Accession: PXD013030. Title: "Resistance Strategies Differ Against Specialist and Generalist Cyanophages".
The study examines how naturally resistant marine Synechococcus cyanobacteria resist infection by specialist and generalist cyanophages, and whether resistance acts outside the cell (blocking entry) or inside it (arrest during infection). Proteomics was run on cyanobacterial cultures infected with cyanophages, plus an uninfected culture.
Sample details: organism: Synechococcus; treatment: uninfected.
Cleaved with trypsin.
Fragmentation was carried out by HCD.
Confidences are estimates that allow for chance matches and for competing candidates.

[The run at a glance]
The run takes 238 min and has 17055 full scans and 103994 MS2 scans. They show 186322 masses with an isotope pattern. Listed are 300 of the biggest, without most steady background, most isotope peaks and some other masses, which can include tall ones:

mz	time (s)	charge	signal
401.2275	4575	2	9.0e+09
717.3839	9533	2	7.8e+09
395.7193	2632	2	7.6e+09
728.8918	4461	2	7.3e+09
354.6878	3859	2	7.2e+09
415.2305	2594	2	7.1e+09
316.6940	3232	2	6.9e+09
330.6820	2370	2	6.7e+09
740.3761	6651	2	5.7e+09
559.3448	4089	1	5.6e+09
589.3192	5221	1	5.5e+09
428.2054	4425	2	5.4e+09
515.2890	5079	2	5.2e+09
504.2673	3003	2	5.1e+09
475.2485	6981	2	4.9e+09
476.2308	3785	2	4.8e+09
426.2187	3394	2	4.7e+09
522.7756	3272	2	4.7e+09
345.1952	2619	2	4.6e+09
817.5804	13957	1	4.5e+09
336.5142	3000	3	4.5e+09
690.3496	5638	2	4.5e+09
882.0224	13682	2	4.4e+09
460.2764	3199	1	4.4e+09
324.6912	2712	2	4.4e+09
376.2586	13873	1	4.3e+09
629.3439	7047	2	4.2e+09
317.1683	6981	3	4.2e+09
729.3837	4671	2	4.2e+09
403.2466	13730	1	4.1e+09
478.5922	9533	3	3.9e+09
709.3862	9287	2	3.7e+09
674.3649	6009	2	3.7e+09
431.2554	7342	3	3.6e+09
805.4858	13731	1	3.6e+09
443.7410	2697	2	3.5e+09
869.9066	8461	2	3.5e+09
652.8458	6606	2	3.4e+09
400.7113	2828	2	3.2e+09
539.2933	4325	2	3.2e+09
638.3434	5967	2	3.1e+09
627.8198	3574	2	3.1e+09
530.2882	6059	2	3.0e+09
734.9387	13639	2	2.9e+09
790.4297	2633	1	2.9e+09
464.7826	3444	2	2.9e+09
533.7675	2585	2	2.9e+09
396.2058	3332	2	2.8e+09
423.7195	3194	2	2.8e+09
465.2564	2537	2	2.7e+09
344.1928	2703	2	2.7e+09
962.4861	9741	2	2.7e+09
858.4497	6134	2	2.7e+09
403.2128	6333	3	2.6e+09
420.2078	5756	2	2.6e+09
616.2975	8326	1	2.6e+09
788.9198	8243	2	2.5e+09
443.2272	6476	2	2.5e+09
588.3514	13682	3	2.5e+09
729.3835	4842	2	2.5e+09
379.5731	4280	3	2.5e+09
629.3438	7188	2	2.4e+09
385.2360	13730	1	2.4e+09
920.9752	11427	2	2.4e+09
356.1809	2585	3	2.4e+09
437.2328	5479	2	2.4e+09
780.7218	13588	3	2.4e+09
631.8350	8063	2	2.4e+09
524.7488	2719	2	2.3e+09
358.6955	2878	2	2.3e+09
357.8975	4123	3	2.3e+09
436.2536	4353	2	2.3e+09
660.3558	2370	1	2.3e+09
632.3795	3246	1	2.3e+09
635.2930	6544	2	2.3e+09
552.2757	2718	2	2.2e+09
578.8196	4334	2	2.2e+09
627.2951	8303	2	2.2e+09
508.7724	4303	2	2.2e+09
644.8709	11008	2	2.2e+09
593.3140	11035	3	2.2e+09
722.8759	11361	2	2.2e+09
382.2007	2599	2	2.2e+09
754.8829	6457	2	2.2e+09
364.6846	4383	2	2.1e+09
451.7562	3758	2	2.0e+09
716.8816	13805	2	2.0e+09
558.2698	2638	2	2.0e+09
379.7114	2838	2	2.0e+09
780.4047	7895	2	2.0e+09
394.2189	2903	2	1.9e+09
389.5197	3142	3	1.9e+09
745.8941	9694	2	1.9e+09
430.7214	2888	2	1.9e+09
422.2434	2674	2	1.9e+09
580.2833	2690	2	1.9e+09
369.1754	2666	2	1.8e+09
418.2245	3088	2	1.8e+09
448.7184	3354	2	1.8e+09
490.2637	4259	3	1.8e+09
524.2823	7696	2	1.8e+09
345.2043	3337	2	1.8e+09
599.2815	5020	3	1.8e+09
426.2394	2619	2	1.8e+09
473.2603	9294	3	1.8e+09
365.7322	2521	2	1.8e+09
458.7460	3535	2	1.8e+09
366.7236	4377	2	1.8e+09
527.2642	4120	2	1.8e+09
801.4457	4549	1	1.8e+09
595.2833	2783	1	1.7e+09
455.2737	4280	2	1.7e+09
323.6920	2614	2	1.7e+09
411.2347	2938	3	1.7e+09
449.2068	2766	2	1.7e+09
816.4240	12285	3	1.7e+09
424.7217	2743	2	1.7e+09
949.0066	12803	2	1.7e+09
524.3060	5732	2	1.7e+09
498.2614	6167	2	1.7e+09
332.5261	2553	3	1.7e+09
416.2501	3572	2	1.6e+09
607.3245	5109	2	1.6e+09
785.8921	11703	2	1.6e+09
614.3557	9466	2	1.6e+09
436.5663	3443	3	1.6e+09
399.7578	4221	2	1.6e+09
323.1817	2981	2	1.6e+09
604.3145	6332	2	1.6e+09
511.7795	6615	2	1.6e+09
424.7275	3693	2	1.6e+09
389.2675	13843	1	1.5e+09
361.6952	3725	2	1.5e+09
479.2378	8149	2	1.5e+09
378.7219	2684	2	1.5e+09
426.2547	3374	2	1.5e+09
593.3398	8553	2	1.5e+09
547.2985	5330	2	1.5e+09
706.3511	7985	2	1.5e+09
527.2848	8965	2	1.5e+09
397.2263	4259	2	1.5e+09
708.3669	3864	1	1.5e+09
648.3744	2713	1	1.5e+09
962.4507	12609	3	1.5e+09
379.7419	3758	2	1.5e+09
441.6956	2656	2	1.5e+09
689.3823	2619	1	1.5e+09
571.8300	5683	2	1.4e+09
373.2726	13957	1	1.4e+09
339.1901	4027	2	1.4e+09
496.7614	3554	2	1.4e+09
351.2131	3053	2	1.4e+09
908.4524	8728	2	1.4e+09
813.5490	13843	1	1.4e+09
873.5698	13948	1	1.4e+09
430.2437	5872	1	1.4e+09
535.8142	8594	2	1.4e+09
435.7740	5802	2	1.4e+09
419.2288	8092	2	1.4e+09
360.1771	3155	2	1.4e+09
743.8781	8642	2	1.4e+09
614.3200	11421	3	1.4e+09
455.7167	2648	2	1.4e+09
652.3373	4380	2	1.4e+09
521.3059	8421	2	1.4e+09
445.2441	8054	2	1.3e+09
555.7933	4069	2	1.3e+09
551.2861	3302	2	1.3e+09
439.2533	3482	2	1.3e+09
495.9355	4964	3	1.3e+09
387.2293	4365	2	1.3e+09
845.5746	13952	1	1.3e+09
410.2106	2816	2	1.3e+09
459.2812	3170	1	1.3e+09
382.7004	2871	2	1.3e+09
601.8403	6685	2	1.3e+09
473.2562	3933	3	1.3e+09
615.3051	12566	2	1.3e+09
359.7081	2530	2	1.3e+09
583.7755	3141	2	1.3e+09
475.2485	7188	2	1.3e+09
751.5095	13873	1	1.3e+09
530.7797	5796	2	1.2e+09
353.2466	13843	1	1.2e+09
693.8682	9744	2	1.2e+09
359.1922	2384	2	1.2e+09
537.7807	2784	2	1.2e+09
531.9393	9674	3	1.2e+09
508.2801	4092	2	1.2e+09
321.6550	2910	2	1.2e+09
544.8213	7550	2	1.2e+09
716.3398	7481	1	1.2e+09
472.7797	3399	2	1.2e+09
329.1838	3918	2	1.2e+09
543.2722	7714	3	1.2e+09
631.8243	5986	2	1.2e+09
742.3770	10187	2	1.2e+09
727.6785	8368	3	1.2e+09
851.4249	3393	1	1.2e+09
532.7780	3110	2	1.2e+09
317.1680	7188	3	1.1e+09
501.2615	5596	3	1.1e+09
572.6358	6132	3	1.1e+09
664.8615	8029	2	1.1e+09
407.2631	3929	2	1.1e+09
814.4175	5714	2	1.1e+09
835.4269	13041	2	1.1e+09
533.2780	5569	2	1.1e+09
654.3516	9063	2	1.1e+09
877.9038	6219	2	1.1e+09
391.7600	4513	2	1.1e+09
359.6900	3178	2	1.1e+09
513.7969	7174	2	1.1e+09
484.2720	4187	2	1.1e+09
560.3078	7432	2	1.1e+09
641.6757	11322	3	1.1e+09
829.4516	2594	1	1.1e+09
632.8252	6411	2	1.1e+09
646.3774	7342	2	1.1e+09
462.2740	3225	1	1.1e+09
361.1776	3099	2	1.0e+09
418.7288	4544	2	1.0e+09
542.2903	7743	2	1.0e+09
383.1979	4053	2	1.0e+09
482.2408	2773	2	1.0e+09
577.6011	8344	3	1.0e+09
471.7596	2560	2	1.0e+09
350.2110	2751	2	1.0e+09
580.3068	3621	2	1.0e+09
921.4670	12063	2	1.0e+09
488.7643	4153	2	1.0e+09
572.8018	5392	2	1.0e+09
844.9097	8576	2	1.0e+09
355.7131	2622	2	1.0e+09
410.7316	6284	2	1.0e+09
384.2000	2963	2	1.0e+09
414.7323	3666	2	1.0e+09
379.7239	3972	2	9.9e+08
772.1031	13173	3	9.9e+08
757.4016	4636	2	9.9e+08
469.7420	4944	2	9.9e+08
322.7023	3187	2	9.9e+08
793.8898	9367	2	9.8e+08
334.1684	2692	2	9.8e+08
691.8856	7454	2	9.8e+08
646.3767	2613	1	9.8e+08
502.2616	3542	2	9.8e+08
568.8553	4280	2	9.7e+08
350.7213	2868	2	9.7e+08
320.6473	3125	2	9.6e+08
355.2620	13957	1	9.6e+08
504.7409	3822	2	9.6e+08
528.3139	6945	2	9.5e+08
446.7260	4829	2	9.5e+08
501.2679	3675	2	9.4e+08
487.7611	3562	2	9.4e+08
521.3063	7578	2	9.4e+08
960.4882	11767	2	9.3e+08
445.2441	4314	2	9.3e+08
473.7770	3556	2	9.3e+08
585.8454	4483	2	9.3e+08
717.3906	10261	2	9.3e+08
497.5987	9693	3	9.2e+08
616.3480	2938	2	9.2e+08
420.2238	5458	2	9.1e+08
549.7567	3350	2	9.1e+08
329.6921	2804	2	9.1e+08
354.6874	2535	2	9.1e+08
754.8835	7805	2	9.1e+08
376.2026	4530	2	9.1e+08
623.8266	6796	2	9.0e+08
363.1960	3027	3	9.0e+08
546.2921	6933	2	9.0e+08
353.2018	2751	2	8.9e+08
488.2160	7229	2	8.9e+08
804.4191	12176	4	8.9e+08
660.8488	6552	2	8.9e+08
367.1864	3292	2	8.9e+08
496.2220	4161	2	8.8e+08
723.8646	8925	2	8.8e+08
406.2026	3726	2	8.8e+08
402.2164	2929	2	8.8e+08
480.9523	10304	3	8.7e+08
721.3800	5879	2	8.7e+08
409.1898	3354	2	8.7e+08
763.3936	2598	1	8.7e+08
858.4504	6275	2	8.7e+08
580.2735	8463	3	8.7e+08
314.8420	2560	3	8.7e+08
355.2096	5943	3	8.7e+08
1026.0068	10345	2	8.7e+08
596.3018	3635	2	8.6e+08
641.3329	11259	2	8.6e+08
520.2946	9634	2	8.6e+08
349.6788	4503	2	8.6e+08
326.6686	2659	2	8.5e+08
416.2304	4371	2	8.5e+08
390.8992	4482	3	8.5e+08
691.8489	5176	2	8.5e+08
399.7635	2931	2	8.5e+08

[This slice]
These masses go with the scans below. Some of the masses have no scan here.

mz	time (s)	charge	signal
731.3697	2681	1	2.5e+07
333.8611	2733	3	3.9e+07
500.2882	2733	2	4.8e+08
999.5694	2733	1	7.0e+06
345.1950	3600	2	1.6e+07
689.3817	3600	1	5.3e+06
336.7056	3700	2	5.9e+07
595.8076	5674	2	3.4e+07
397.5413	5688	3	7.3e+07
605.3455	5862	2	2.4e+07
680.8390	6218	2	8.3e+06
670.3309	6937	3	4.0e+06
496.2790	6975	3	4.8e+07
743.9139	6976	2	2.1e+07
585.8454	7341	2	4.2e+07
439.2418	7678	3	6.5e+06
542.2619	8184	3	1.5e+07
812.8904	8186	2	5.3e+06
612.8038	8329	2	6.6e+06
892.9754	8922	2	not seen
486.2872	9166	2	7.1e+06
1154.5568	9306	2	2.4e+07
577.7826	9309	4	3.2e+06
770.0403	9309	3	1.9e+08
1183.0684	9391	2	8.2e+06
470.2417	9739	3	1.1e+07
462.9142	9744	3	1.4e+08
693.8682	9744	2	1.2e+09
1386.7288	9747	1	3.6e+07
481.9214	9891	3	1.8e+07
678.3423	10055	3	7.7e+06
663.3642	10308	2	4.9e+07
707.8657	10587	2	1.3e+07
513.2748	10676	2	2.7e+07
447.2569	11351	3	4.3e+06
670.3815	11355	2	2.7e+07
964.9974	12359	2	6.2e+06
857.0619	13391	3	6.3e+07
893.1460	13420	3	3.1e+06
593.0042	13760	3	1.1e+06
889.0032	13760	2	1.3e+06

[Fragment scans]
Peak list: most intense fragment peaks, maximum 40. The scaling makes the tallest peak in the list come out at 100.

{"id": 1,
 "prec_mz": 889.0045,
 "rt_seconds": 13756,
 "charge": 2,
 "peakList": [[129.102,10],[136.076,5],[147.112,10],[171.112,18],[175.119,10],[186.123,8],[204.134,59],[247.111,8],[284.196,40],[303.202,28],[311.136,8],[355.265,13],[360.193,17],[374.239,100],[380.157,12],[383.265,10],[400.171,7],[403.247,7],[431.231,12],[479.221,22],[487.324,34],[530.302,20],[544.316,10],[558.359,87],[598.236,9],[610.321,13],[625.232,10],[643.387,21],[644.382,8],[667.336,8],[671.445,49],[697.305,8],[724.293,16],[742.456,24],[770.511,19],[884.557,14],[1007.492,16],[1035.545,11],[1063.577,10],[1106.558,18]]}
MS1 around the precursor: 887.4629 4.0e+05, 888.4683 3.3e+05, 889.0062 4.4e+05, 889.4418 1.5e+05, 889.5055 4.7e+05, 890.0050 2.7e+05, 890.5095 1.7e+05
Fragment matches:
129.102,y1-H2O
147.112,y1
171.112,b2
186.123,y2-H2O
204.134,y2
247.111,internal-VM(+15.99)
284.196,b3
303.202,y3
360.193,internal-LVM(+15.99)
374.239,y4
383.265,b4
431.231,internal-ALVM(+15.99)
487.324,y5
530.302,b5
558.359,y6
643.387,b6
671.445,y7
742.456,b7
770.511,y8
884.557,y9
1007.492,b9
1035.545,y10
1106.558,b10
Interpretation: VALVM(+15.99)IVC(+47.98)NVIAIAVGK
Chance of being right: 90%

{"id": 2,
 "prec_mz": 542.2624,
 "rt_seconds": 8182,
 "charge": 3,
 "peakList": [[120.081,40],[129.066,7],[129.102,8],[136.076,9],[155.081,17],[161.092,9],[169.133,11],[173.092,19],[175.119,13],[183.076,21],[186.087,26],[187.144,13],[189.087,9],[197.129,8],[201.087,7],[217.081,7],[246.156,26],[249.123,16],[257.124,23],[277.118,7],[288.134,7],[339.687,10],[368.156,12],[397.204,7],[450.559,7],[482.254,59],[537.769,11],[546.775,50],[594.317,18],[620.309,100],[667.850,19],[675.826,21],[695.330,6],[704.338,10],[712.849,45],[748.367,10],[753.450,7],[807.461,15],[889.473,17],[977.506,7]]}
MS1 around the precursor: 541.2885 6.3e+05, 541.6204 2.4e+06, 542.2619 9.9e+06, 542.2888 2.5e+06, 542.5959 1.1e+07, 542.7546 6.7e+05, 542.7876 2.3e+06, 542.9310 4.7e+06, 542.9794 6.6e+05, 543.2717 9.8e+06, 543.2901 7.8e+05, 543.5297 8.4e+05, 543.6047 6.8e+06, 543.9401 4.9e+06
Fragment matches:
120.081,imm F
129.066,internal-AG
173.092,a2
175.119,y1
183.076,b2-H2O
186.087,internal-GQ
201.087,b2
246.156,y2
249.123,internal-FE-CO
257.124,internal-AGQ
277.118,internal-FE
339.687,y5^2
368.156,b4-H2O
397.204,y6^2
482.254,y8^2
537.769,y9-H2O^2
546.775,y9^2
620.309,y10^2
675.826,y11-NH3^2
704.338,y12-NH3^2
712.849,y12^2
748.367,y13^2
Interpretation: EAGQFEGLDRFEAR
Chance of being right: 99%

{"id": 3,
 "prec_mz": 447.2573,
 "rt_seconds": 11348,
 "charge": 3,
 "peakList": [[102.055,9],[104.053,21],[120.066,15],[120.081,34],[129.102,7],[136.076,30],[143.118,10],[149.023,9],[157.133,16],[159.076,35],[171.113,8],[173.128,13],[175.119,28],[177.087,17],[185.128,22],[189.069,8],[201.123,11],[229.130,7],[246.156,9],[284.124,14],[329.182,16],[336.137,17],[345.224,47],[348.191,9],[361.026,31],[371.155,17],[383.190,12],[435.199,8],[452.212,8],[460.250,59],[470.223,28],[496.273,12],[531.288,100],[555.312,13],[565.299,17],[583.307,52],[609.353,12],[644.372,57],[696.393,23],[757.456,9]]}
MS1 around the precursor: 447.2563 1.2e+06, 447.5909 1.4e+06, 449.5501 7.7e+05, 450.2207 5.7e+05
Fragment matches:
143.118,internal-VA-CO
157.133,internal-LA-CO
171.113,internal-VA
175.119,y1
185.128,internal-LA
229.130,y2-NH3
246.156,y2
284.124,internal-PAD
345.224,y3
371.155,b4
383.190,internal-PADV
452.212,b5-H2O
460.250,y4
470.223,b5
496.273,internal-PADVL
531.288,y5
555.312,a6
565.299,b6-H2O
583.307,b6
644.372,y6
696.393,b7
757.456,y7
Interpretation: SPADVLILADVAR
Chance of being right: 99%

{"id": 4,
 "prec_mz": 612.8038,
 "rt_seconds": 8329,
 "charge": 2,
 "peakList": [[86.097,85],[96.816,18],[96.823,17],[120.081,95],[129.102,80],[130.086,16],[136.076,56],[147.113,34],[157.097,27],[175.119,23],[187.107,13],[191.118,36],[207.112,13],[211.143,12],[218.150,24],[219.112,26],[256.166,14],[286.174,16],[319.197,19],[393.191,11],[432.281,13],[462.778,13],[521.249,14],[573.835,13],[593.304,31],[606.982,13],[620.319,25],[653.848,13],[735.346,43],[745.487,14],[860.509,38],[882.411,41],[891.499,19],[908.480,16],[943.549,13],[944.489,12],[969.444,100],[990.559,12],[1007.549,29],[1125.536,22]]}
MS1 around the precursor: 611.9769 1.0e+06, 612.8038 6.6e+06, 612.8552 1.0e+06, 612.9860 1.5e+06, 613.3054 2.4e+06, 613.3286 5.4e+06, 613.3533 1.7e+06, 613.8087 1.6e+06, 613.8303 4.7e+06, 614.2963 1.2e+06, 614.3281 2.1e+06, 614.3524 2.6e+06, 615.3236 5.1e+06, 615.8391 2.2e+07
Fragment matches:
120.081,imm F
129.102,a2
157.097,b2
175.119,y1
187.107,internal-VS
256.166,b3
393.191,y3
521.249,y4
620.319,y5
735.346,y6
882.411,y7
969.444,y8
1125.536,y10
Interpretation: VGVSFDVQSMR
Chance of being right: 99%
Likely interfering peptide: FAM(+15.99)DSLLLTAK/2 at m/z 613.33, with y1 147.113, y2 218.150, b2 219.112, y3 319.197, y4 432.281, y7 745.487, y8 860.509, y9 1007.549

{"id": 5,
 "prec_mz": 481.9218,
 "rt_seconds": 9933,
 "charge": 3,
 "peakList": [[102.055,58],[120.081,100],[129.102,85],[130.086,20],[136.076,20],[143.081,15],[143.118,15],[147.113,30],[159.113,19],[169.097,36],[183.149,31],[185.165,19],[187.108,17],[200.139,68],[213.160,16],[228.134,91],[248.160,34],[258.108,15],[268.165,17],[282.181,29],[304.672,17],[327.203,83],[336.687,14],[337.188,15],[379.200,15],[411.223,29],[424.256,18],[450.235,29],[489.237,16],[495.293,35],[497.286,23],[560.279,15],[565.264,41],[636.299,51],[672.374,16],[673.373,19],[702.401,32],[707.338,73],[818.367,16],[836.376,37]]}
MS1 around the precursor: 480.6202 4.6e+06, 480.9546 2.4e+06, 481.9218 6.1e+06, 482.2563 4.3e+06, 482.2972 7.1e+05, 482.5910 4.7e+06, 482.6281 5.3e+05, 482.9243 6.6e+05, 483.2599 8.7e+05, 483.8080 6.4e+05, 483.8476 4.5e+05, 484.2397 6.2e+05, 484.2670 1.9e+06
Fragment matches:
102.055,imm E
129.102,y1-H2O
130.086,y1-NH3
143.081,internal-AA
147.113,y1
169.097,internal-PA
185.165,internal-LV-CO
200.139,a2
213.160,internal-LV
228.134,b2
248.160,y2
258.108,internal-AAD
268.165,internal-VPA
282.181,internal-PAI
327.203,b3
379.200,y3
411.223,internal-PAIE
424.256,b4
450.235,y4
495.293,b5
565.264,y5
636.299,y6
707.338,y7
818.367,y8-H2O
836.376,y8
Interpretation: (+57.02)-GLVPAIEAADAMTK
Chance of being right: 75%

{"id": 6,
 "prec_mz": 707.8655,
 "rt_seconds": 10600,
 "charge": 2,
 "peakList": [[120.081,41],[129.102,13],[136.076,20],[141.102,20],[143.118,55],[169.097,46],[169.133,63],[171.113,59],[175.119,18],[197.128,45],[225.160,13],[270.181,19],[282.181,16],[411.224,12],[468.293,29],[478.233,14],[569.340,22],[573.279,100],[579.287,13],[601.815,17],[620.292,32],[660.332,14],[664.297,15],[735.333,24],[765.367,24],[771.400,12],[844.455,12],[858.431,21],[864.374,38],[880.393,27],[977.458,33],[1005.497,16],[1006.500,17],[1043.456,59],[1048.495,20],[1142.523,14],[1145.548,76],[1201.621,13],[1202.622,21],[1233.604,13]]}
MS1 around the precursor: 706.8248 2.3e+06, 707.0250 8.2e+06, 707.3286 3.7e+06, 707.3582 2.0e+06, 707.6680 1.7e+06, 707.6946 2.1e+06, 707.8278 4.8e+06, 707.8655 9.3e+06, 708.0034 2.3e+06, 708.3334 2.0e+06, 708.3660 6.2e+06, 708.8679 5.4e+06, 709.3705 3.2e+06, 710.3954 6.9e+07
Fragment matches:
129.102,y1-H2O
143.118,a2
171.113,b2
270.181,b3
282.181,internal-PAI
411.224,internal-PAIE
478.233,y4
573.279,y11^2
664.297,y6
735.333,y7
864.374,y8
977.458,y9
1048.495,y10
1145.548,y11
Interpretation: GLVPAIEAADAMT(+27.99)K
Chance of being right: 85%

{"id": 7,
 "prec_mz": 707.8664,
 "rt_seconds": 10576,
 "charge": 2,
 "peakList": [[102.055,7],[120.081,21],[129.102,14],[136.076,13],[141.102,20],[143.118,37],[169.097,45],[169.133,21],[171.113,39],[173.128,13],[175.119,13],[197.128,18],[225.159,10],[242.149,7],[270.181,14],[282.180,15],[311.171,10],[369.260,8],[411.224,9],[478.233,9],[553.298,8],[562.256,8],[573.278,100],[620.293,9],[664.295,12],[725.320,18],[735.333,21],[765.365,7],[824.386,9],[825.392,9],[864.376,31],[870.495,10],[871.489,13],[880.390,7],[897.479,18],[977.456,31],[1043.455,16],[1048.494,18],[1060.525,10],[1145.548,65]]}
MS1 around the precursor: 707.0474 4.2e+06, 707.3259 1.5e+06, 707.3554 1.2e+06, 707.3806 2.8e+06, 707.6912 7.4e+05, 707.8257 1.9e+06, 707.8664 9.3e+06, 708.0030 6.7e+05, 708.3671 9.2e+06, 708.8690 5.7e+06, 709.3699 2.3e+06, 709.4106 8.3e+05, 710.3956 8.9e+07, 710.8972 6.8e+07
Same precursor as scan 6 and at about the same time. Shared peaks include that scan's y4, y6, y7, y8, y9, y10, y11 and y11^2.
Fragment matches:
102.055,imm E
129.102,y1-H2O
141.102,internal-PA-CO
143.118,a2
169.097,internal-PA
169.133,internal-VP-CO
171.113,b2
197.128,internal-VP
270.181,b3
282.180,internal-PAI
411.224,internal-PAIE
478.233,y4
553.298,internal-PAIEAA
573.278,y11^2
664.295,y6
735.333,y7
864.376,y8
977.456,y9
1048.494,y10
1145.548,y11
Interpretation: GLVPAIEAADAMT(+27.99)K
Chance of being right: 85%

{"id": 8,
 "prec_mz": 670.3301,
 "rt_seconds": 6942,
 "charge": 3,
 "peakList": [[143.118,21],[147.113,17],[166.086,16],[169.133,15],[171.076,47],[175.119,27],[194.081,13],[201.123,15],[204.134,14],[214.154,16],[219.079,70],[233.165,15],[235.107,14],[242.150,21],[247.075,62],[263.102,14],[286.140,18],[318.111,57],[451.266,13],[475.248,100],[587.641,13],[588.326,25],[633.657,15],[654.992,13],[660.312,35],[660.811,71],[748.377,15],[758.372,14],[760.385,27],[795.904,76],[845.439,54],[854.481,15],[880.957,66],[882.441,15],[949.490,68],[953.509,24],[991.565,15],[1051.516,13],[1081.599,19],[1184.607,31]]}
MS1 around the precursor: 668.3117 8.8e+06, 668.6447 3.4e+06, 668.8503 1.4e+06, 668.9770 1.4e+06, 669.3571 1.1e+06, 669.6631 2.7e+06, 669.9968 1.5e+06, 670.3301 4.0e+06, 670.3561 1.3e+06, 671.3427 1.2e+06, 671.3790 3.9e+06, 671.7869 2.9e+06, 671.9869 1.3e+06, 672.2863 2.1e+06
Fragment matches:
147.113,y1
219.079,a2
242.150,internal-AVA
247.075,b2
318.111,b3
587.641,y16^3
760.385,y13^2
795.904,y14^2
845.439,y15^2
880.957,y16^2
Interpretation: DMAVAFRPSHADATYQVK at M+2
Chance of being right: 90%

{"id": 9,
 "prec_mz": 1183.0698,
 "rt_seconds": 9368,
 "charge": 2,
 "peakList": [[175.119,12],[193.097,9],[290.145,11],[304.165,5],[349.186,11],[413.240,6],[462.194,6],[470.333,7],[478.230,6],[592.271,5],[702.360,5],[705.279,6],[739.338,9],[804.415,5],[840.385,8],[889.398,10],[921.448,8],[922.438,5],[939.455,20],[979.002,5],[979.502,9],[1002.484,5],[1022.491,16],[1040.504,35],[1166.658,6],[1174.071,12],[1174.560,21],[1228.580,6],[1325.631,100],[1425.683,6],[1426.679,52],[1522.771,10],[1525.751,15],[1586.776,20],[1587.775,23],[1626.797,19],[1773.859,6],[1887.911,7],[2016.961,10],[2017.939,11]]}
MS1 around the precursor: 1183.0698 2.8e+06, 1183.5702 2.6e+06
Fragment matches:
175.119,y1
193.097,a1
290.145,y2
349.186,b2
462.194,y4
478.230,b3
592.271,b4
705.279,y6
739.338,b5
840.385,b6
889.398,y8
921.448,b7-H2O
939.455,b7
1002.484,y9
1022.491,b8-H2O
1040.504,b8
1174.071,precursor-H2O^2
1174.560,precursor-NH3^2
1228.580,y11
1325.631,y12
1426.679,y13
1525.751,y14
1626.797,y15
1773.859,y16
1887.911,y17
2016.961,y18
Interpretation: (+57.02)-YKENFTVTPPEIALNEGDDR
Chance of being right: 65%
Could also be: YK(+57.02)ENFTVTPPEIALNEGDDR - 5%
Same sequence; the site is what is uncertain.

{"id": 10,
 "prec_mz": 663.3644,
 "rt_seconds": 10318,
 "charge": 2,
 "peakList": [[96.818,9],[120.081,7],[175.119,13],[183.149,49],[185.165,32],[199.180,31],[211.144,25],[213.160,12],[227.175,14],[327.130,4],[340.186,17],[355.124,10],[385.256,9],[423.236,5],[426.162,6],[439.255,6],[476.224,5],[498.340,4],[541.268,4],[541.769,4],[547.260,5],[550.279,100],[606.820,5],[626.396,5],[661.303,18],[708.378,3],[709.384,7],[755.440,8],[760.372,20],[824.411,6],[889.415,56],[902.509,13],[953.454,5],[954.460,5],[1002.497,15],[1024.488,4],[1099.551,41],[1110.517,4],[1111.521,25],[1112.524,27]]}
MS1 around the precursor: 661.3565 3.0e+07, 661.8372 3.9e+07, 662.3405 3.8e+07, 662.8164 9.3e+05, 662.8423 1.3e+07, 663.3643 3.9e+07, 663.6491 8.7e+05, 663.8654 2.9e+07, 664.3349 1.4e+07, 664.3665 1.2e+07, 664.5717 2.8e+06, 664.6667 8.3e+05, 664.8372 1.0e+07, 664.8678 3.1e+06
Fragment matches:
175.119,y1
183.149,internal-LP-CO
199.180,a2
211.144,internal-LP
227.175,b2
340.186,internal-PIE
439.255,internal-PIEV
476.224,y3
541.268,y9-H2O^2
541.769,y9-NH3^2
547.260,y4
550.279,y9^2
606.820,y10^2
661.303,y5
760.372,y6
889.415,y7
1002.497,y8
1099.551,y9
Interpretation: ILPIEVNAWDR
Chance of being right: 99%

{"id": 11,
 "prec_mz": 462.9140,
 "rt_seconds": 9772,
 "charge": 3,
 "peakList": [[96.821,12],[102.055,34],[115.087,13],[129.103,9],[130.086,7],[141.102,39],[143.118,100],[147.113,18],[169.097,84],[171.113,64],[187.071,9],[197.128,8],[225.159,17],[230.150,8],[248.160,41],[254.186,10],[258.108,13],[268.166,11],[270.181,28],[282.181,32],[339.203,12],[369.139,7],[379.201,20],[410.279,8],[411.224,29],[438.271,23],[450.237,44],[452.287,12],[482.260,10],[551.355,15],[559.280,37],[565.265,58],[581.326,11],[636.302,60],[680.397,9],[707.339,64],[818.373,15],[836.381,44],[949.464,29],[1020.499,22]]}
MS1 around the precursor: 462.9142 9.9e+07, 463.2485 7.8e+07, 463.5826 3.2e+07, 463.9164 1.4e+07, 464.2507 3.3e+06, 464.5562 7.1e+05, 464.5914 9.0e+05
Compared with scan 6, this peptide measures about 28.00 Da lighter. The peaks in common include that scan's b2 and b3. Shifted by that mass: that scan's y4 to 450.237, y6 to 636.302, y7 to 707.339, y8 to 836.381, y9 to 949.464.
Fragment matches:
102.055,imm E
129.103,y1-H2O
130.086,y1-NH3
141.102,internal-PA-CO
143.118,a2
147.113,y1
169.097,internal-PA
171.113,b2
187.071,internal-AD
197.128,internal-VP
230.150,y2-H2O
248.160,y2
258.108,internal-AAD
268.166,internal-VPA
270.181,b3
282.181,internal-PAI
379.201,y3
410.279,a5
411.224,internal-PAIE
438.271,b5
450.237,y4
482.260,internal-PAIEA
551.355,b6
559.280,y11^2
565.265,y5
636.302,y6
680.397,b7
707.339,y7
818.373,y8-H2O
836.381,y8
949.464,y9
1020.499,y10
Interpretation: GLVPAIEAADAMTK
Chance of being right: 99%

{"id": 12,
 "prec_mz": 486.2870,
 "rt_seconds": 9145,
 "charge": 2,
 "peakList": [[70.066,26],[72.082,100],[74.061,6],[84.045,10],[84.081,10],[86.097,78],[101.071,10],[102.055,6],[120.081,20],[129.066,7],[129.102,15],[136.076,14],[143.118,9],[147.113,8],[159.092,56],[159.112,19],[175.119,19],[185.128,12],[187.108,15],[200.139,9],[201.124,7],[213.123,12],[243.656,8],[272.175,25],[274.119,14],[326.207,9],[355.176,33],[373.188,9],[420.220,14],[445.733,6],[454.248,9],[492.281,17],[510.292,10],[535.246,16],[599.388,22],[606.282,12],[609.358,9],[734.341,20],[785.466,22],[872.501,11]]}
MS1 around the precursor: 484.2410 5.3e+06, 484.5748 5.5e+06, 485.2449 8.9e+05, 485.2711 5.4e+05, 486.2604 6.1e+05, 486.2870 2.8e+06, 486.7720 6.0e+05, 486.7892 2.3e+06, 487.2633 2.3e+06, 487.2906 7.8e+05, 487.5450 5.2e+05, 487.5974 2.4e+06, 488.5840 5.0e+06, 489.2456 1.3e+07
Fragment matches:
70.066,imm P
72.082,imm V
74.061,imm T
86.097,imm L/I
159.092,imm W
159.112,a2
175.119,y1
187.108,b2
243.656,y4^2
274.119,internal-SW
355.176,b3-H2O
373.188,b3
599.388,y5
785.466,y6
872.501,y7
Interpretation: VSWIPLTR
Chance of being right: 99%

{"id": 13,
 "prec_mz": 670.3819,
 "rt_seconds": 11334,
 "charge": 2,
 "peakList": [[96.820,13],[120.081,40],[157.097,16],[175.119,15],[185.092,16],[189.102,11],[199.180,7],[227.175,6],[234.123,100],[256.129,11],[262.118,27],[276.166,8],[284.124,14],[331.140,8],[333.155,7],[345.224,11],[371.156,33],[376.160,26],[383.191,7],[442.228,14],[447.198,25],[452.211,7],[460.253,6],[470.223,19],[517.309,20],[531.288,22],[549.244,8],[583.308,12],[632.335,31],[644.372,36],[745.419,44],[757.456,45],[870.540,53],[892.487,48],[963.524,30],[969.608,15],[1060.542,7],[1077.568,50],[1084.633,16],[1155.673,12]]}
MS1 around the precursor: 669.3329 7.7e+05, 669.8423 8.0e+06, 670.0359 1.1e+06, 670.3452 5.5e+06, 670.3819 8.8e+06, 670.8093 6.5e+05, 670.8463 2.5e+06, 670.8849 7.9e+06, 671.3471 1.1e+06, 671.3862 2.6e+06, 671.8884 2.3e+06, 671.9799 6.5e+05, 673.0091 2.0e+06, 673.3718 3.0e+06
The same neutral mass as scan 3, in a different charge state and at about the same time. Shared peaks include scan 3's b5, b6, y1, y3, y4, y5, y6 and y7.
Fragment matches:
157.097,a2
175.119,y1
185.092,b2
256.129,b3
284.124,internal-PAD
345.224,y3
371.156,b4
383.191,internal-PADV
442.228,a5
452.211,b5-H2O
460.253,y4
470.223,b5
531.288,y5
583.308,b6
644.372,y6
757.456,y7
870.540,y8
969.608,y9
1084.633,y10
1155.673,y11
Interpretation: SPADVLILADVAR
Chance of being right: 99%

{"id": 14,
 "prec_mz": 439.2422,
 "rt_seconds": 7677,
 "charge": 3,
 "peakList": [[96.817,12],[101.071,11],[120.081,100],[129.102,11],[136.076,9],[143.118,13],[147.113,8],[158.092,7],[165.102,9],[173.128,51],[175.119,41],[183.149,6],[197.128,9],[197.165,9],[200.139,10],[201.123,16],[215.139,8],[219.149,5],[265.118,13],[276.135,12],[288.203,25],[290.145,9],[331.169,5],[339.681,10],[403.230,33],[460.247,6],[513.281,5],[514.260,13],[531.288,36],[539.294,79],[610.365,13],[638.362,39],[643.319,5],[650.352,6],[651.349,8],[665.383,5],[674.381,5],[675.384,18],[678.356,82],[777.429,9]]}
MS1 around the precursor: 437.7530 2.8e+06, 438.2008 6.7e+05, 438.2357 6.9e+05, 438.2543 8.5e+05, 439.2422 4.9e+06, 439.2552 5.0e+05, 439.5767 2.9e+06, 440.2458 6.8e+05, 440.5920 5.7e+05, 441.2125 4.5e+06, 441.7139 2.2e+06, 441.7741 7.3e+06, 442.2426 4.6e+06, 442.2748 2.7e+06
Fragment matches:
101.071,imm Q
120.081,imm F
158.092,y1-NH3
175.119,y1
276.135,internal-FQ
290.145,y2
331.169,y5-NH3^2
339.681,y5^2
403.230,y3
513.281,y4-H2O
514.260,y4-NH3
531.288,y4
539.294,b5
610.365,a6
638.362,b6
678.356,y5
777.429,y6
Interpretation: RAPDVVFQLDR
Chance of being right: 99%

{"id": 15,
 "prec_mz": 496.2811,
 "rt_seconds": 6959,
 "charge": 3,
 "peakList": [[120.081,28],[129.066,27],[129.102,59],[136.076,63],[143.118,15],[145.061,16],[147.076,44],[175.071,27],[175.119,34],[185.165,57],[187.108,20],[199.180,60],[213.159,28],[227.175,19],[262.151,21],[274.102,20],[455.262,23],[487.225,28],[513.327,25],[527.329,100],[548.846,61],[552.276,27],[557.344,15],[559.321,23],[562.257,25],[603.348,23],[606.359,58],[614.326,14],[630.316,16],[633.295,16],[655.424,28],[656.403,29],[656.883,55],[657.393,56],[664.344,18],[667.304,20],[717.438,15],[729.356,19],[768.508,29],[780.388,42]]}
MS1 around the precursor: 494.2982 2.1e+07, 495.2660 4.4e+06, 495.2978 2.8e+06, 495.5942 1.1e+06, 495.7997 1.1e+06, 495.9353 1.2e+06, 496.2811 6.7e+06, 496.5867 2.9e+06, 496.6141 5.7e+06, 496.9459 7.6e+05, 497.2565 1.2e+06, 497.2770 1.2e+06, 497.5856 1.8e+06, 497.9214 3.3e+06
Fragment matches:
147.076,a2
175.071,b2
175.119,y1
513.327,y10^2
527.329,y5
548.846,y11^2
606.359,y12^2
655.424,y6
656.883,y13^2
768.508,y7
Interpretation: SSTDAGSLLKPALAR
Chance of being right: 99%

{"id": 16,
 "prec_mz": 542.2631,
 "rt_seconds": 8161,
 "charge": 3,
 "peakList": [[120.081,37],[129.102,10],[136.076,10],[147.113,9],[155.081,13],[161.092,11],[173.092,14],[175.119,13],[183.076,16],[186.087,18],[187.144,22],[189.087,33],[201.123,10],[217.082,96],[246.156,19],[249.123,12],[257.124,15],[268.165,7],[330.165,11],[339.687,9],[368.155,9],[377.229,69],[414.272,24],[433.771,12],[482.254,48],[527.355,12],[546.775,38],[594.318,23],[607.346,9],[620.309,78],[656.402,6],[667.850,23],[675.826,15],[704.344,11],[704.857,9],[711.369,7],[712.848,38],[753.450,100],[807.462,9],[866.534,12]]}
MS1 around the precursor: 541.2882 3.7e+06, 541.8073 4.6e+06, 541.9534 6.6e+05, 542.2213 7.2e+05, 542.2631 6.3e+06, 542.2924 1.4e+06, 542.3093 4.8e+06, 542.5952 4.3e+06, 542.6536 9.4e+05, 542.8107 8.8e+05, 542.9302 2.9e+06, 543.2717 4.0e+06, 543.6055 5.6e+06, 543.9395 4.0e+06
Same precursor as scan 2 and at about the same time. Shared peaks include scan 2's y1, y2, y5^2, y8^2, y9^2, y10^2 and y12^2.
Fragment matches:
120.081,imm F
173.092,a2
175.119,y1
183.076,b2-H2O
246.156,y2
257.124,internal-AGQ
339.687,y5^2
368.155,b4-H2O
482.254,y8^2
546.775,y9^2
620.309,y10^2
675.826,y11-NH3^2
712.848,y12^2
Interpretation: EAGQFEGLDRFEAR
Chance of being right: 99%
Likely interfering peptide: SELPELPAVK/2 at m/z 541.81, with y1 147.113, b2 217.082, b3 330.165, y4 414.272, y5 527.355, y6 656.402, y7 753.450, y8 866.534

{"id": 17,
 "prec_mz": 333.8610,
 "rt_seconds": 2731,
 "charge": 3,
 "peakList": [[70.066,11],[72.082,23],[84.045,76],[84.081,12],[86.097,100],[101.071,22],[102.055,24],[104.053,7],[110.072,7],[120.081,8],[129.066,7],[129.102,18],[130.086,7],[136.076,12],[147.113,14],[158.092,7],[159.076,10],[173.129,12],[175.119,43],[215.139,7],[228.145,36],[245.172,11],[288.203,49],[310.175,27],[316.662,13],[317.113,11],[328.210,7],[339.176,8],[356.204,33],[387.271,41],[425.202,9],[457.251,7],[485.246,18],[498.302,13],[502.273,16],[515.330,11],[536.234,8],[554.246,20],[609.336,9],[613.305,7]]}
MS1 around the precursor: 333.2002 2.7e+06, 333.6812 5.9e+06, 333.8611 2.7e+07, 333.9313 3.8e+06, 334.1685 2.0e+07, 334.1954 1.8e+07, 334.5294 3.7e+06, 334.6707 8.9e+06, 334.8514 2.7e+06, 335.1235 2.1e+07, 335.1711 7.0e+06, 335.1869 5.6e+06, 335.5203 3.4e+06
Fragment matches:
72.082,imm V
84.045,imm E-H2O
86.097,imm L/I
101.071,imm Q
102.055,imm E
158.092,y1-NH3
175.119,y1
228.145,b2
288.203,y2
328.210,a3
339.176,b3-NH3
356.204,b3
387.271,y3
457.251,a4
485.246,b4
498.302,y4-NH3
515.330,y4
613.305,b5
Interpretation: RAQEQVLR
Chance of being right: 99%

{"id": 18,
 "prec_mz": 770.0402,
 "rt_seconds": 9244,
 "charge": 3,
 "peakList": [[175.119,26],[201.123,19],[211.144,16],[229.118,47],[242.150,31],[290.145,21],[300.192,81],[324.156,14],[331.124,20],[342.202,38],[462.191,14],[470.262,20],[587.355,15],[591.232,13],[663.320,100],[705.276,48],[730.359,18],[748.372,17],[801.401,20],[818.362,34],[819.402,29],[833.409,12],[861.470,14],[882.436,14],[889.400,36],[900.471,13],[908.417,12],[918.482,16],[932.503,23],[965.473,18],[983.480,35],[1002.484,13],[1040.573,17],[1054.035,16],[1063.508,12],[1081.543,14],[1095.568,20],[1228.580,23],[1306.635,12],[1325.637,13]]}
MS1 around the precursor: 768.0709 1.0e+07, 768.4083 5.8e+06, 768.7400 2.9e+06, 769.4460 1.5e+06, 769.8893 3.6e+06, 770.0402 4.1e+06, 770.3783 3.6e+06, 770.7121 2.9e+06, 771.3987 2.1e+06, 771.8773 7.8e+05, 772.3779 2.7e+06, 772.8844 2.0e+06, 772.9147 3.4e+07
Fragment matches:
175.119,y1
201.123,internal-TV
290.145,y2
324.156,internal-PPE
462.191,y4
591.232,y5
663.320,y12^2
705.276,y6
818.362,y7
882.436,b7
889.400,y8
965.473,b8-H2O
983.480,b8
1002.484,y9
1063.508,b9-NH3
1228.580,y11
1306.635,b11
1325.637,y12
Interpretation: YKENFTVTPPEIALNEGDDR
Chance of being right: 99%

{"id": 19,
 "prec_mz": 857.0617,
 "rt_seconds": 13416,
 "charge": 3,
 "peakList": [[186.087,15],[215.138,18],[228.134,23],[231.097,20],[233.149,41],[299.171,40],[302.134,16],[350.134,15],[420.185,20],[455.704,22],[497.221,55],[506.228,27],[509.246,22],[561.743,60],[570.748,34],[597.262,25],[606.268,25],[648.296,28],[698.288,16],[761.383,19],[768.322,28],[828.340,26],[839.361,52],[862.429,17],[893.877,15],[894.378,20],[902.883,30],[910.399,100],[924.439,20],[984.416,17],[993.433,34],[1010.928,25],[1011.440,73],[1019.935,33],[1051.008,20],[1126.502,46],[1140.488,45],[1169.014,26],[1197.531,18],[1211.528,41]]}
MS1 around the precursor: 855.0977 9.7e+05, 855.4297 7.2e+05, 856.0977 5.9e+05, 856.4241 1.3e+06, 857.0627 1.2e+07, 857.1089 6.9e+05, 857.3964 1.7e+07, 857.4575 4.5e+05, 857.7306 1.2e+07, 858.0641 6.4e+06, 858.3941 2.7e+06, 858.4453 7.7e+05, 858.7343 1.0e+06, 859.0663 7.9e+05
Fragment matches: no assignments
Interpretation: not identified

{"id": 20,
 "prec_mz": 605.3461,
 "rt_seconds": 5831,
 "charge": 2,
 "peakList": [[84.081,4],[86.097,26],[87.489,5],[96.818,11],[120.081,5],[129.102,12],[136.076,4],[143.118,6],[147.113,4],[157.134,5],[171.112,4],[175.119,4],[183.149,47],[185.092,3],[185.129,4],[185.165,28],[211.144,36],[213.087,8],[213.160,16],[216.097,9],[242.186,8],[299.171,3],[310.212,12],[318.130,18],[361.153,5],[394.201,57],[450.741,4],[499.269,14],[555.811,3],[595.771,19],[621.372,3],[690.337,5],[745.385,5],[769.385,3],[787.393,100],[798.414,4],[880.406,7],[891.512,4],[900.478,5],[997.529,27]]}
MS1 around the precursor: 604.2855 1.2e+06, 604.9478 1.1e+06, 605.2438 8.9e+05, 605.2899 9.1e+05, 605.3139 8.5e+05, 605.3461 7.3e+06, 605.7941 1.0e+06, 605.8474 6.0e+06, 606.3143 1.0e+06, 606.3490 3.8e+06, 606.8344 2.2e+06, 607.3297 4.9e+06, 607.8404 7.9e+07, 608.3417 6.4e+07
Fragment matches:
84.081,imm K-NH3
86.097,imm L/I
129.102,y1-H2O
147.113,y1
183.149,internal-LP-CO
185.165,a2
211.144,internal-LP
213.160,b2
310.212,b3
394.201,y7^2
450.741,y8^2
499.269,y9^2
555.811,y10^2
690.337,y6
769.385,y7-H2O
787.393,y7
900.478,y8
997.529,y9
Interpretation: VLPLPGTEQQK
Chance of being right: 99%

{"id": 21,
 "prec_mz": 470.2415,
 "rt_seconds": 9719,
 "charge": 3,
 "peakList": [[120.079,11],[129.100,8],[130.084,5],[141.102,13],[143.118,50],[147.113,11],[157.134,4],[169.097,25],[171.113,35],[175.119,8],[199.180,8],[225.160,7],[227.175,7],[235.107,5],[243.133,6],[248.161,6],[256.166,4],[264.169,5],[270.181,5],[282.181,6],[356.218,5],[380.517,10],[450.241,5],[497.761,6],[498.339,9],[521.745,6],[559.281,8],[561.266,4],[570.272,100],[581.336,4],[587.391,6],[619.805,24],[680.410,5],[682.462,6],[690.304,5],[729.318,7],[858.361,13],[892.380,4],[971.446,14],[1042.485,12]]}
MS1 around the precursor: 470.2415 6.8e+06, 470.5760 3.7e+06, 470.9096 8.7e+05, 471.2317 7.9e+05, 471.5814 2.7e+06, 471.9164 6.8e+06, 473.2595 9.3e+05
Fragment matches: no assignments
Interpretation: not identified

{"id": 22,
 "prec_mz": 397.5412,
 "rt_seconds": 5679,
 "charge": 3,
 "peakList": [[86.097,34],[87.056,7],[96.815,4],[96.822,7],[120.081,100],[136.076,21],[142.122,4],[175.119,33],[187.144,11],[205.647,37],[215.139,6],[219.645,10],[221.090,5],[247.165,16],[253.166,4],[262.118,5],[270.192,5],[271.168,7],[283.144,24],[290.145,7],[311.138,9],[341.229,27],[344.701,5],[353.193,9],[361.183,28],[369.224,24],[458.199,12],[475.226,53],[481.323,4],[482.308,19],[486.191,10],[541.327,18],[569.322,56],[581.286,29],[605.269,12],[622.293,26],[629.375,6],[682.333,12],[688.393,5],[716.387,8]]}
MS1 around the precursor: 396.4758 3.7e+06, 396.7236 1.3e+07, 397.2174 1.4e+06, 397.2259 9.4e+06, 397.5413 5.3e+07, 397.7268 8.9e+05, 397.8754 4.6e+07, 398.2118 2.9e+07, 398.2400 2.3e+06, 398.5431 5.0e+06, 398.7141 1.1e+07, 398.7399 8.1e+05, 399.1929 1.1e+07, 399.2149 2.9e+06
Fragment matches:
86.097,imm L/I
87.056,imm N
120.081,imm F
175.119,y1
219.645,b4^2
253.166,b2-NH3
262.118,internal-FN
270.192,b2
290.145,y2
341.229,b3
361.183,y3
458.199,y4-NH3
475.226,y4
541.327,a5
569.322,b5
605.269,y5-NH3
622.293,y5
688.393,a6
716.387,b6
Interpretation: LRAPMFNADR
Chance of being right: 99%

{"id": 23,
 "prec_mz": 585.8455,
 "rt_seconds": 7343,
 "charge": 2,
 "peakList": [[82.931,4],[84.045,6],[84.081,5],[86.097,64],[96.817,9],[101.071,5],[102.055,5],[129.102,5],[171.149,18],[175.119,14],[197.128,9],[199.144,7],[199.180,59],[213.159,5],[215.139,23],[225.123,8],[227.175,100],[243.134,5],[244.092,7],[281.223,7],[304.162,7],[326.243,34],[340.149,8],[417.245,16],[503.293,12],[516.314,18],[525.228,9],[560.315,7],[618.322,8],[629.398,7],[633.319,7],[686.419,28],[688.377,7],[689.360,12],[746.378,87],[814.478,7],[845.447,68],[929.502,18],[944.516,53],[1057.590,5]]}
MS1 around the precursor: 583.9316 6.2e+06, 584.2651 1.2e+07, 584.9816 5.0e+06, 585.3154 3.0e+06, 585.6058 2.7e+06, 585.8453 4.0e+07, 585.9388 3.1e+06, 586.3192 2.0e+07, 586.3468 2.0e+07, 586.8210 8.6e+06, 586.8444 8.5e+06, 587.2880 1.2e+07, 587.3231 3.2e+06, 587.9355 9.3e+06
Fragment matches:
84.045,imm Q-NH3
86.097,imm L/I
101.071,imm Q
171.149,internal-VV-CO
175.119,y1
199.144,internal-VV
199.180,a2
213.159,internal-LV
227.175,b2
244.092,internal-DQ
326.243,b3
503.293,y4
618.322,y5
689.360,y6
746.378,y7
845.447,y8
944.516,y9
1057.590,y10
Interpretation: ILVVGADQLSR
Chance of being right: 99%
Likely interfering peptide: ELDQGLVLER/2 at m/z 586.32, with b2 243.134, y2 304.162, y3 417.245, y4 516.314, y5 629.398, y6 686.419, y7 814.478, y8 929.502

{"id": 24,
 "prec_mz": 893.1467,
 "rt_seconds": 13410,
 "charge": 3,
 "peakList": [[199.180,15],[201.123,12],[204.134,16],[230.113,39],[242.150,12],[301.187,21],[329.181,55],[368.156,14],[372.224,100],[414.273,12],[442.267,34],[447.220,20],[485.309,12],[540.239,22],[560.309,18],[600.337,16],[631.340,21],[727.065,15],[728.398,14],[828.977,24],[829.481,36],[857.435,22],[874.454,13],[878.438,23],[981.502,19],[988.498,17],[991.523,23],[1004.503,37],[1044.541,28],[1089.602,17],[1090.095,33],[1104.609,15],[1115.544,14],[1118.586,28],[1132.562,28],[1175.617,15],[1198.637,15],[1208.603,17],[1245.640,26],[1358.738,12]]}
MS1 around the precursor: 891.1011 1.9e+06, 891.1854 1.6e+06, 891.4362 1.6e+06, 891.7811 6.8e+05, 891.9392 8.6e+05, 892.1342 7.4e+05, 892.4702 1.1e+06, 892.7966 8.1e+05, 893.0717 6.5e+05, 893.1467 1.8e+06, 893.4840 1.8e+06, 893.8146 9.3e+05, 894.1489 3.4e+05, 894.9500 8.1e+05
Fragment matches:
204.134,y2
230.113,b3
242.150,internal-LQ
301.187,a4
329.181,b4
372.224,y4
414.273,a5
442.267,b5
485.309,y5
540.239,internal-PEGQQ
600.337,y6
728.398,y7
857.435,y8
981.502,b10
1004.503,y9
1115.544,y10-NH3
1118.586,y20^2
1132.562,y10
1245.640,y11
1358.738,y12
Interpretation: SAAVLPEGQQPLQLLQFEQDLPAGK
Chance of being right: 99%

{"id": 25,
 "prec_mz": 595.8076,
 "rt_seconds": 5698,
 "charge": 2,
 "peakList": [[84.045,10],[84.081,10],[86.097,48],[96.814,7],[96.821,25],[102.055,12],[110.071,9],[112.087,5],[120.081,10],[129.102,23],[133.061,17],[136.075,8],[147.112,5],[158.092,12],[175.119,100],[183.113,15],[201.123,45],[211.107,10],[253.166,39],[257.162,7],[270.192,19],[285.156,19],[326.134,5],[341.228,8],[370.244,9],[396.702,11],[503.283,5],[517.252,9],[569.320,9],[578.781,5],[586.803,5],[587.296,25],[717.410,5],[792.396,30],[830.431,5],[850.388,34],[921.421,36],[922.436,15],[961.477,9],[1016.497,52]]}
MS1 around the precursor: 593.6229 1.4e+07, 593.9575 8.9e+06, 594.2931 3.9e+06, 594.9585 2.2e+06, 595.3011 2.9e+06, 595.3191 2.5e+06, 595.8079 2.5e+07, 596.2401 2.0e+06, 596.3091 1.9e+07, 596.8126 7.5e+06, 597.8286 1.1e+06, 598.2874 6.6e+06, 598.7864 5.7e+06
Same neutral mass as scan 22, at another charge and at about the same time. Shared peaks include that scan's b2, b3, b5 and y1.
Fragment matches:
86.097,imm L/I
112.087,imm R-NH3
120.081,imm F
158.092,y1-NH3
175.119,y1
253.166,b2-NH3
270.192,b2
341.228,b3
569.320,b5
586.803,precursor-H2O^2
587.296,precursor-NH3^2
830.431,b7
850.388,y7
921.421,y8
1016.497,b9
Interpretation: LRAPMFNADR
Chance of being right: 99%

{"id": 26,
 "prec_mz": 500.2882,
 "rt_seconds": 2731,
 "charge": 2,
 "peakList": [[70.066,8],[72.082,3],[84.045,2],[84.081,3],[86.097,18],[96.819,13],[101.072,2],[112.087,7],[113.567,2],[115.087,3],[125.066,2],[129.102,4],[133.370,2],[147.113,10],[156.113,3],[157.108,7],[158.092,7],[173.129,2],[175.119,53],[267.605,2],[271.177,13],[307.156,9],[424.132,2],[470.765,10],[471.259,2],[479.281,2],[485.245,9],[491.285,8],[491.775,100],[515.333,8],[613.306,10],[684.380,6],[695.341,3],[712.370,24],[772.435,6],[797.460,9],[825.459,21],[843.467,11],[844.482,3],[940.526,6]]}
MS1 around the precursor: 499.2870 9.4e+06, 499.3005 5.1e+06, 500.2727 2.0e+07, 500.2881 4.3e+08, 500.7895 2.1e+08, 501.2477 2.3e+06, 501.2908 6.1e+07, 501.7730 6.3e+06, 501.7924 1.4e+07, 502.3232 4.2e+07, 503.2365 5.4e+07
Same neutral mass as scan 17, in a different charge state and at about the same time. The peaks in common include scan 17's b4, b5, y1 and y4.
Fragment matches:
72.082,imm V
84.045,imm E-H2O
86.097,imm L/I
101.072,imm Q
112.087,imm R-NH3
157.108,y1-H2O
158.092,y1-NH3
175.119,y1
271.177,y2-NH3
307.156,b5^2
485.245,b4
491.285,precursor-H2O^2
491.775,precursor-NH3^2
515.333,y4
613.306,b5
684.380,a6
695.341,b6-NH3
712.370,b6
772.435,y6
797.460,a7
825.459,b7
843.467,y7
Interpretation: RAQEQVLR
Chance of being right: 99%

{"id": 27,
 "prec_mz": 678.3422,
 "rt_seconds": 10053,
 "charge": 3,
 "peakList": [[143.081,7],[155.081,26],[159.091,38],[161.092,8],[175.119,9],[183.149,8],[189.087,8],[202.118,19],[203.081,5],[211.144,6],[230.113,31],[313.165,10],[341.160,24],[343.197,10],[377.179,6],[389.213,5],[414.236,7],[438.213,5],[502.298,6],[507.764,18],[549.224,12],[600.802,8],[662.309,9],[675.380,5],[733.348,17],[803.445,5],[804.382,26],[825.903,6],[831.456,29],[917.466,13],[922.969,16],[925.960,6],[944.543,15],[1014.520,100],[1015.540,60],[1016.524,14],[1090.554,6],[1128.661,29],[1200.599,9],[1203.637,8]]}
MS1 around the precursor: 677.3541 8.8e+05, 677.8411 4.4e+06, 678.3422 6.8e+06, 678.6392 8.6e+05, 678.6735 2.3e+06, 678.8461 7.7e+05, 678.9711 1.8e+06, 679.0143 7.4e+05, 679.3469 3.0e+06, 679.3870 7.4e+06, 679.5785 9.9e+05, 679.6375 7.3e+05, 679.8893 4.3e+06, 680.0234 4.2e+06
Fragment matches:
159.091,imm W
161.092,a2
189.087,b2
675.380,y5
803.445,y6
922.969,y16^2
1090.554,y9
1203.637,y10
Interpretation: STSFGNHVLDATQQWTLK
Chance of being right: 85%

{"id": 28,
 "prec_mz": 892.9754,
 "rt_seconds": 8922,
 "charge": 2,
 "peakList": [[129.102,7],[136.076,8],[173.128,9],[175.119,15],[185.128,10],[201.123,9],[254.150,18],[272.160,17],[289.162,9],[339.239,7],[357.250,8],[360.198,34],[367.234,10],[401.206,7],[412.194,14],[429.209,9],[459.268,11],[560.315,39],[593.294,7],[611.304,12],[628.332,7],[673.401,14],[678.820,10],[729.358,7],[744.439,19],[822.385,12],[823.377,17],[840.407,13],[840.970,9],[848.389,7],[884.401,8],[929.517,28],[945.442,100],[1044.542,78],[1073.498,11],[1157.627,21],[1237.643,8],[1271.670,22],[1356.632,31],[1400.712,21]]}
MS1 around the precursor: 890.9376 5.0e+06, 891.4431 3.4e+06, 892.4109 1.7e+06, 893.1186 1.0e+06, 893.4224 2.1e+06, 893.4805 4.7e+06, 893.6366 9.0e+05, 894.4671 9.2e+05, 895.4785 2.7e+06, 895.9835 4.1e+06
Fragment matches: no assignments
Interpretation: none found

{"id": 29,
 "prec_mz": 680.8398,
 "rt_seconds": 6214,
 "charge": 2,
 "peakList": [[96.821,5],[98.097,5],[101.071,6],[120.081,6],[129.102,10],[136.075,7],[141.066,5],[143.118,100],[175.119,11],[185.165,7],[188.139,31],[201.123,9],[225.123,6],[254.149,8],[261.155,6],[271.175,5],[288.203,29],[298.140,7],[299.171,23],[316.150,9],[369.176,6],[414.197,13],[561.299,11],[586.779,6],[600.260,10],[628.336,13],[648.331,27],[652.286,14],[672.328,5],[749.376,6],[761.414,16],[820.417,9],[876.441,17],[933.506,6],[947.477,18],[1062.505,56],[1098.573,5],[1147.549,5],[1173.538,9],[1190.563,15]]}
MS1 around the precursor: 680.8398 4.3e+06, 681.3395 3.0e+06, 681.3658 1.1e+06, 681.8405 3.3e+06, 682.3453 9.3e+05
Fragment matches:
101.071,imm Q
143.118,a1
175.119,y1
201.123,internal-LS
271.175,a2
288.203,y2
298.140,internal-DLS-H2O
299.171,b2
316.150,internal-DLS
414.197,b3
561.299,y5
586.779,y11-H2O^2
600.260,b5
648.331,y6
672.328,precursor-NH3^2
761.414,y7
876.441,y8
947.477,y9
1062.505,y10
1173.538,y11-NH3
1190.563,y11
Interpretation: (+57.02)-LQDADLSGTDLR
Chance of being right: 85%

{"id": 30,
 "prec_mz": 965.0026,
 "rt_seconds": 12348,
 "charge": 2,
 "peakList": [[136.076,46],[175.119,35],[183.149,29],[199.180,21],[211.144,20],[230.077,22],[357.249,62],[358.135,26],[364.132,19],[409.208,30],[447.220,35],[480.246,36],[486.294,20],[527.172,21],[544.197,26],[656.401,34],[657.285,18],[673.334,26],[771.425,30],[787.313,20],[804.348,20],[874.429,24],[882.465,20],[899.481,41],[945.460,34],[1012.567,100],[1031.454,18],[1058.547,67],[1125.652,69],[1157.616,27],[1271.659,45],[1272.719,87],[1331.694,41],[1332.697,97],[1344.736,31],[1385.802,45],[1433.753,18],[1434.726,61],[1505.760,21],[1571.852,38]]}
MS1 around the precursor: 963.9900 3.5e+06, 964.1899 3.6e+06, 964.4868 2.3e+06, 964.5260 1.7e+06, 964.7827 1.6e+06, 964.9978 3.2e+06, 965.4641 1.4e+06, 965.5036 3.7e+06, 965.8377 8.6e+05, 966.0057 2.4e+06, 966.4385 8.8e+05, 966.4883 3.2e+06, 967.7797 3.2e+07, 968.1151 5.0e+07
Fragment matches:
183.149,internal-PL-CO
211.144,internal-PL
230.077,b2
357.249,y3
358.135,b3
447.220,internal-GELF
486.294,y4
527.172,b5-NH3
544.197,b5
656.401,y6
657.285,b6
771.425,y7
804.348,b7
882.465,y8-NH3
899.481,y8
1012.567,y9
1125.652,y10
1272.719,y11
1385.802,y12
1571.852,y14
Interpretation: NDQGELFILQDGIEPLK
Chance of being right: 99%

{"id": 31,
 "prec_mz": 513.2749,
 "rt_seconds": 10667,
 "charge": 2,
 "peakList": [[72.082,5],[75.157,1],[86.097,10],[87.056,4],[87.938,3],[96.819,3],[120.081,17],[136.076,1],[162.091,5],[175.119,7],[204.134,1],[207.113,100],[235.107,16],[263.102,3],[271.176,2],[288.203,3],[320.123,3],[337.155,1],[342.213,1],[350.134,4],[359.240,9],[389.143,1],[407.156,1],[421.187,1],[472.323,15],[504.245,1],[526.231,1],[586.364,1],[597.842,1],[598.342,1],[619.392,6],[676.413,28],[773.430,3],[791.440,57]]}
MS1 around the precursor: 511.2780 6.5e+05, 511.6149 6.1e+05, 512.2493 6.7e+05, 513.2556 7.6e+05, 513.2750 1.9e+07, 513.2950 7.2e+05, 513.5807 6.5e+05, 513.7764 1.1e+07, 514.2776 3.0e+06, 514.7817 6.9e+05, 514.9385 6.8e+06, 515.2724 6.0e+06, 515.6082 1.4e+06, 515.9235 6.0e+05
Fragment matches:
86.097,imm L/I
120.081,imm F
175.119,y1
207.113,a2
235.107,b2
263.102,internal-FD
271.176,y2-NH3
288.203,y2
320.123,internal-FDG
342.213,y3-NH3
350.134,b3
359.240,y3
389.143,b4-H2O
407.156,b4
472.323,y4
619.392,y5
676.413,y6
773.430,y7-H2O
791.440,y7
Interpretation: SFDGFLALR
Chance of being right: 99%

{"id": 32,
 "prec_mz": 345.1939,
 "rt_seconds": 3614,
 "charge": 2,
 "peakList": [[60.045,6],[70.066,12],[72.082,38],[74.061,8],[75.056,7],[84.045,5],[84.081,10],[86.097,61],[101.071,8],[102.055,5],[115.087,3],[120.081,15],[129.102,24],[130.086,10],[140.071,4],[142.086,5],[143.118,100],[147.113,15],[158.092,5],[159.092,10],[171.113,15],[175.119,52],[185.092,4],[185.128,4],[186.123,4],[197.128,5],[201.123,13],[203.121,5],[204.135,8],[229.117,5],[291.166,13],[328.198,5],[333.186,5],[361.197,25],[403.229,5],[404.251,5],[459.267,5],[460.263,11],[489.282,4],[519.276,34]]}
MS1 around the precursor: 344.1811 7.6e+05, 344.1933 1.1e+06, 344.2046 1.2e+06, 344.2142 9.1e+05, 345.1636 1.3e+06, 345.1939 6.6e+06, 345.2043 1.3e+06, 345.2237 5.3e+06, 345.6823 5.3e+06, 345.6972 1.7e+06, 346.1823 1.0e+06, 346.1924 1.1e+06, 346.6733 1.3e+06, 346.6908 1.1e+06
Fragment matches:
60.045,imm S
84.081,imm K-NH3
86.097,imm L/I
129.102,y1-H2O
130.086,y1-NH3
143.118,a2
147.113,y1
171.113,b2
186.123,y2-H2O
201.123,internal-LS
204.135,y2
229.117,internal-ID
291.166,y3
404.251,y4
519.276,y5
Interpretation: GIDLSGK
Chance of being right: 99%

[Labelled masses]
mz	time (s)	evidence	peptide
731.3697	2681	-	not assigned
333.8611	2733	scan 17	RAQEQVLR
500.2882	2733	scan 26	RAQEQVLR
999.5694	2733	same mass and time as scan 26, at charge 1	RAQEQVLR
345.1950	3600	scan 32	GIDLSGK
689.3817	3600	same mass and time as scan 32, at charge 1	GIDLSGK
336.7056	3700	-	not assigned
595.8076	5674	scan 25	LRAPMFNADR
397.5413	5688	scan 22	LRAPMFNADR
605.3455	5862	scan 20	VLPLPGTEQQK
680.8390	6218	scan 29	(+57.02)-LQDADLSGTDLR
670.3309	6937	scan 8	DMAVAFRPSHADATYQVK at M+2
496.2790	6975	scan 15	SSTDAGSLLKPALAR
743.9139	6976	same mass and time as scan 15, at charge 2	SSTDAGSLLKPALAR
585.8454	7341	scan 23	ILVVGADQLSR
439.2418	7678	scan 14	RAPDVVFQLDR
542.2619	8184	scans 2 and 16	EAGQFEGLDRFEAR
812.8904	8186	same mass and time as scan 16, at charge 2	EAGQFEGLDRFEAR
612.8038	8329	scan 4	VGVSFDVQSMR
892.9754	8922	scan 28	not assigned
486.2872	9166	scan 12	VSWIPLTR
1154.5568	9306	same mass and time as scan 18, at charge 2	YKENFTVTPPEIALNEGDDR
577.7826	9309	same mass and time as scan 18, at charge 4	YKENFTVTPPEIALNEGDDR
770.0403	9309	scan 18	YKENFTVTPPEIALNEGDDR
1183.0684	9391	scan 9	(+57.02)-YKENFTVTPPEIALNEGDDR (uncertain)
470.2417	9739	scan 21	not assigned
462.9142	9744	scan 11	GLVPAIEAADAMTK
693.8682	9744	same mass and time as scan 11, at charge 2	GLVPAIEAADAMTK
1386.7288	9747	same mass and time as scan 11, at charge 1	GLVPAIEAADAMTK
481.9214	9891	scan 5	(+57.02)-GLVPAIEAADAMTK (uncertain)
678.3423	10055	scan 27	STSFGNHVLDATQQWTLK
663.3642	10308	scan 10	ILPIEVNAWDR
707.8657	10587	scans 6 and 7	GLVPAIEAADAMT(+27.99)K
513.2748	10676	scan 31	SFDGFLALR
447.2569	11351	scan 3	SPADVLILADVAR
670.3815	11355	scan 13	SPADVLILADVAR
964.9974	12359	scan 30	NDQGELFILQDGIEPLK
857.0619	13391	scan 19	not assigned
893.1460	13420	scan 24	SAAVLPEGQQPLQLLQFEQDLPAGK
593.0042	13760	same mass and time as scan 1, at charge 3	VALVM(+15.99)IVC(+47.98)NVIAIAVGK
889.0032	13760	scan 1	VALVM(+15.99)IVC(+47.98)NVIAIAVGK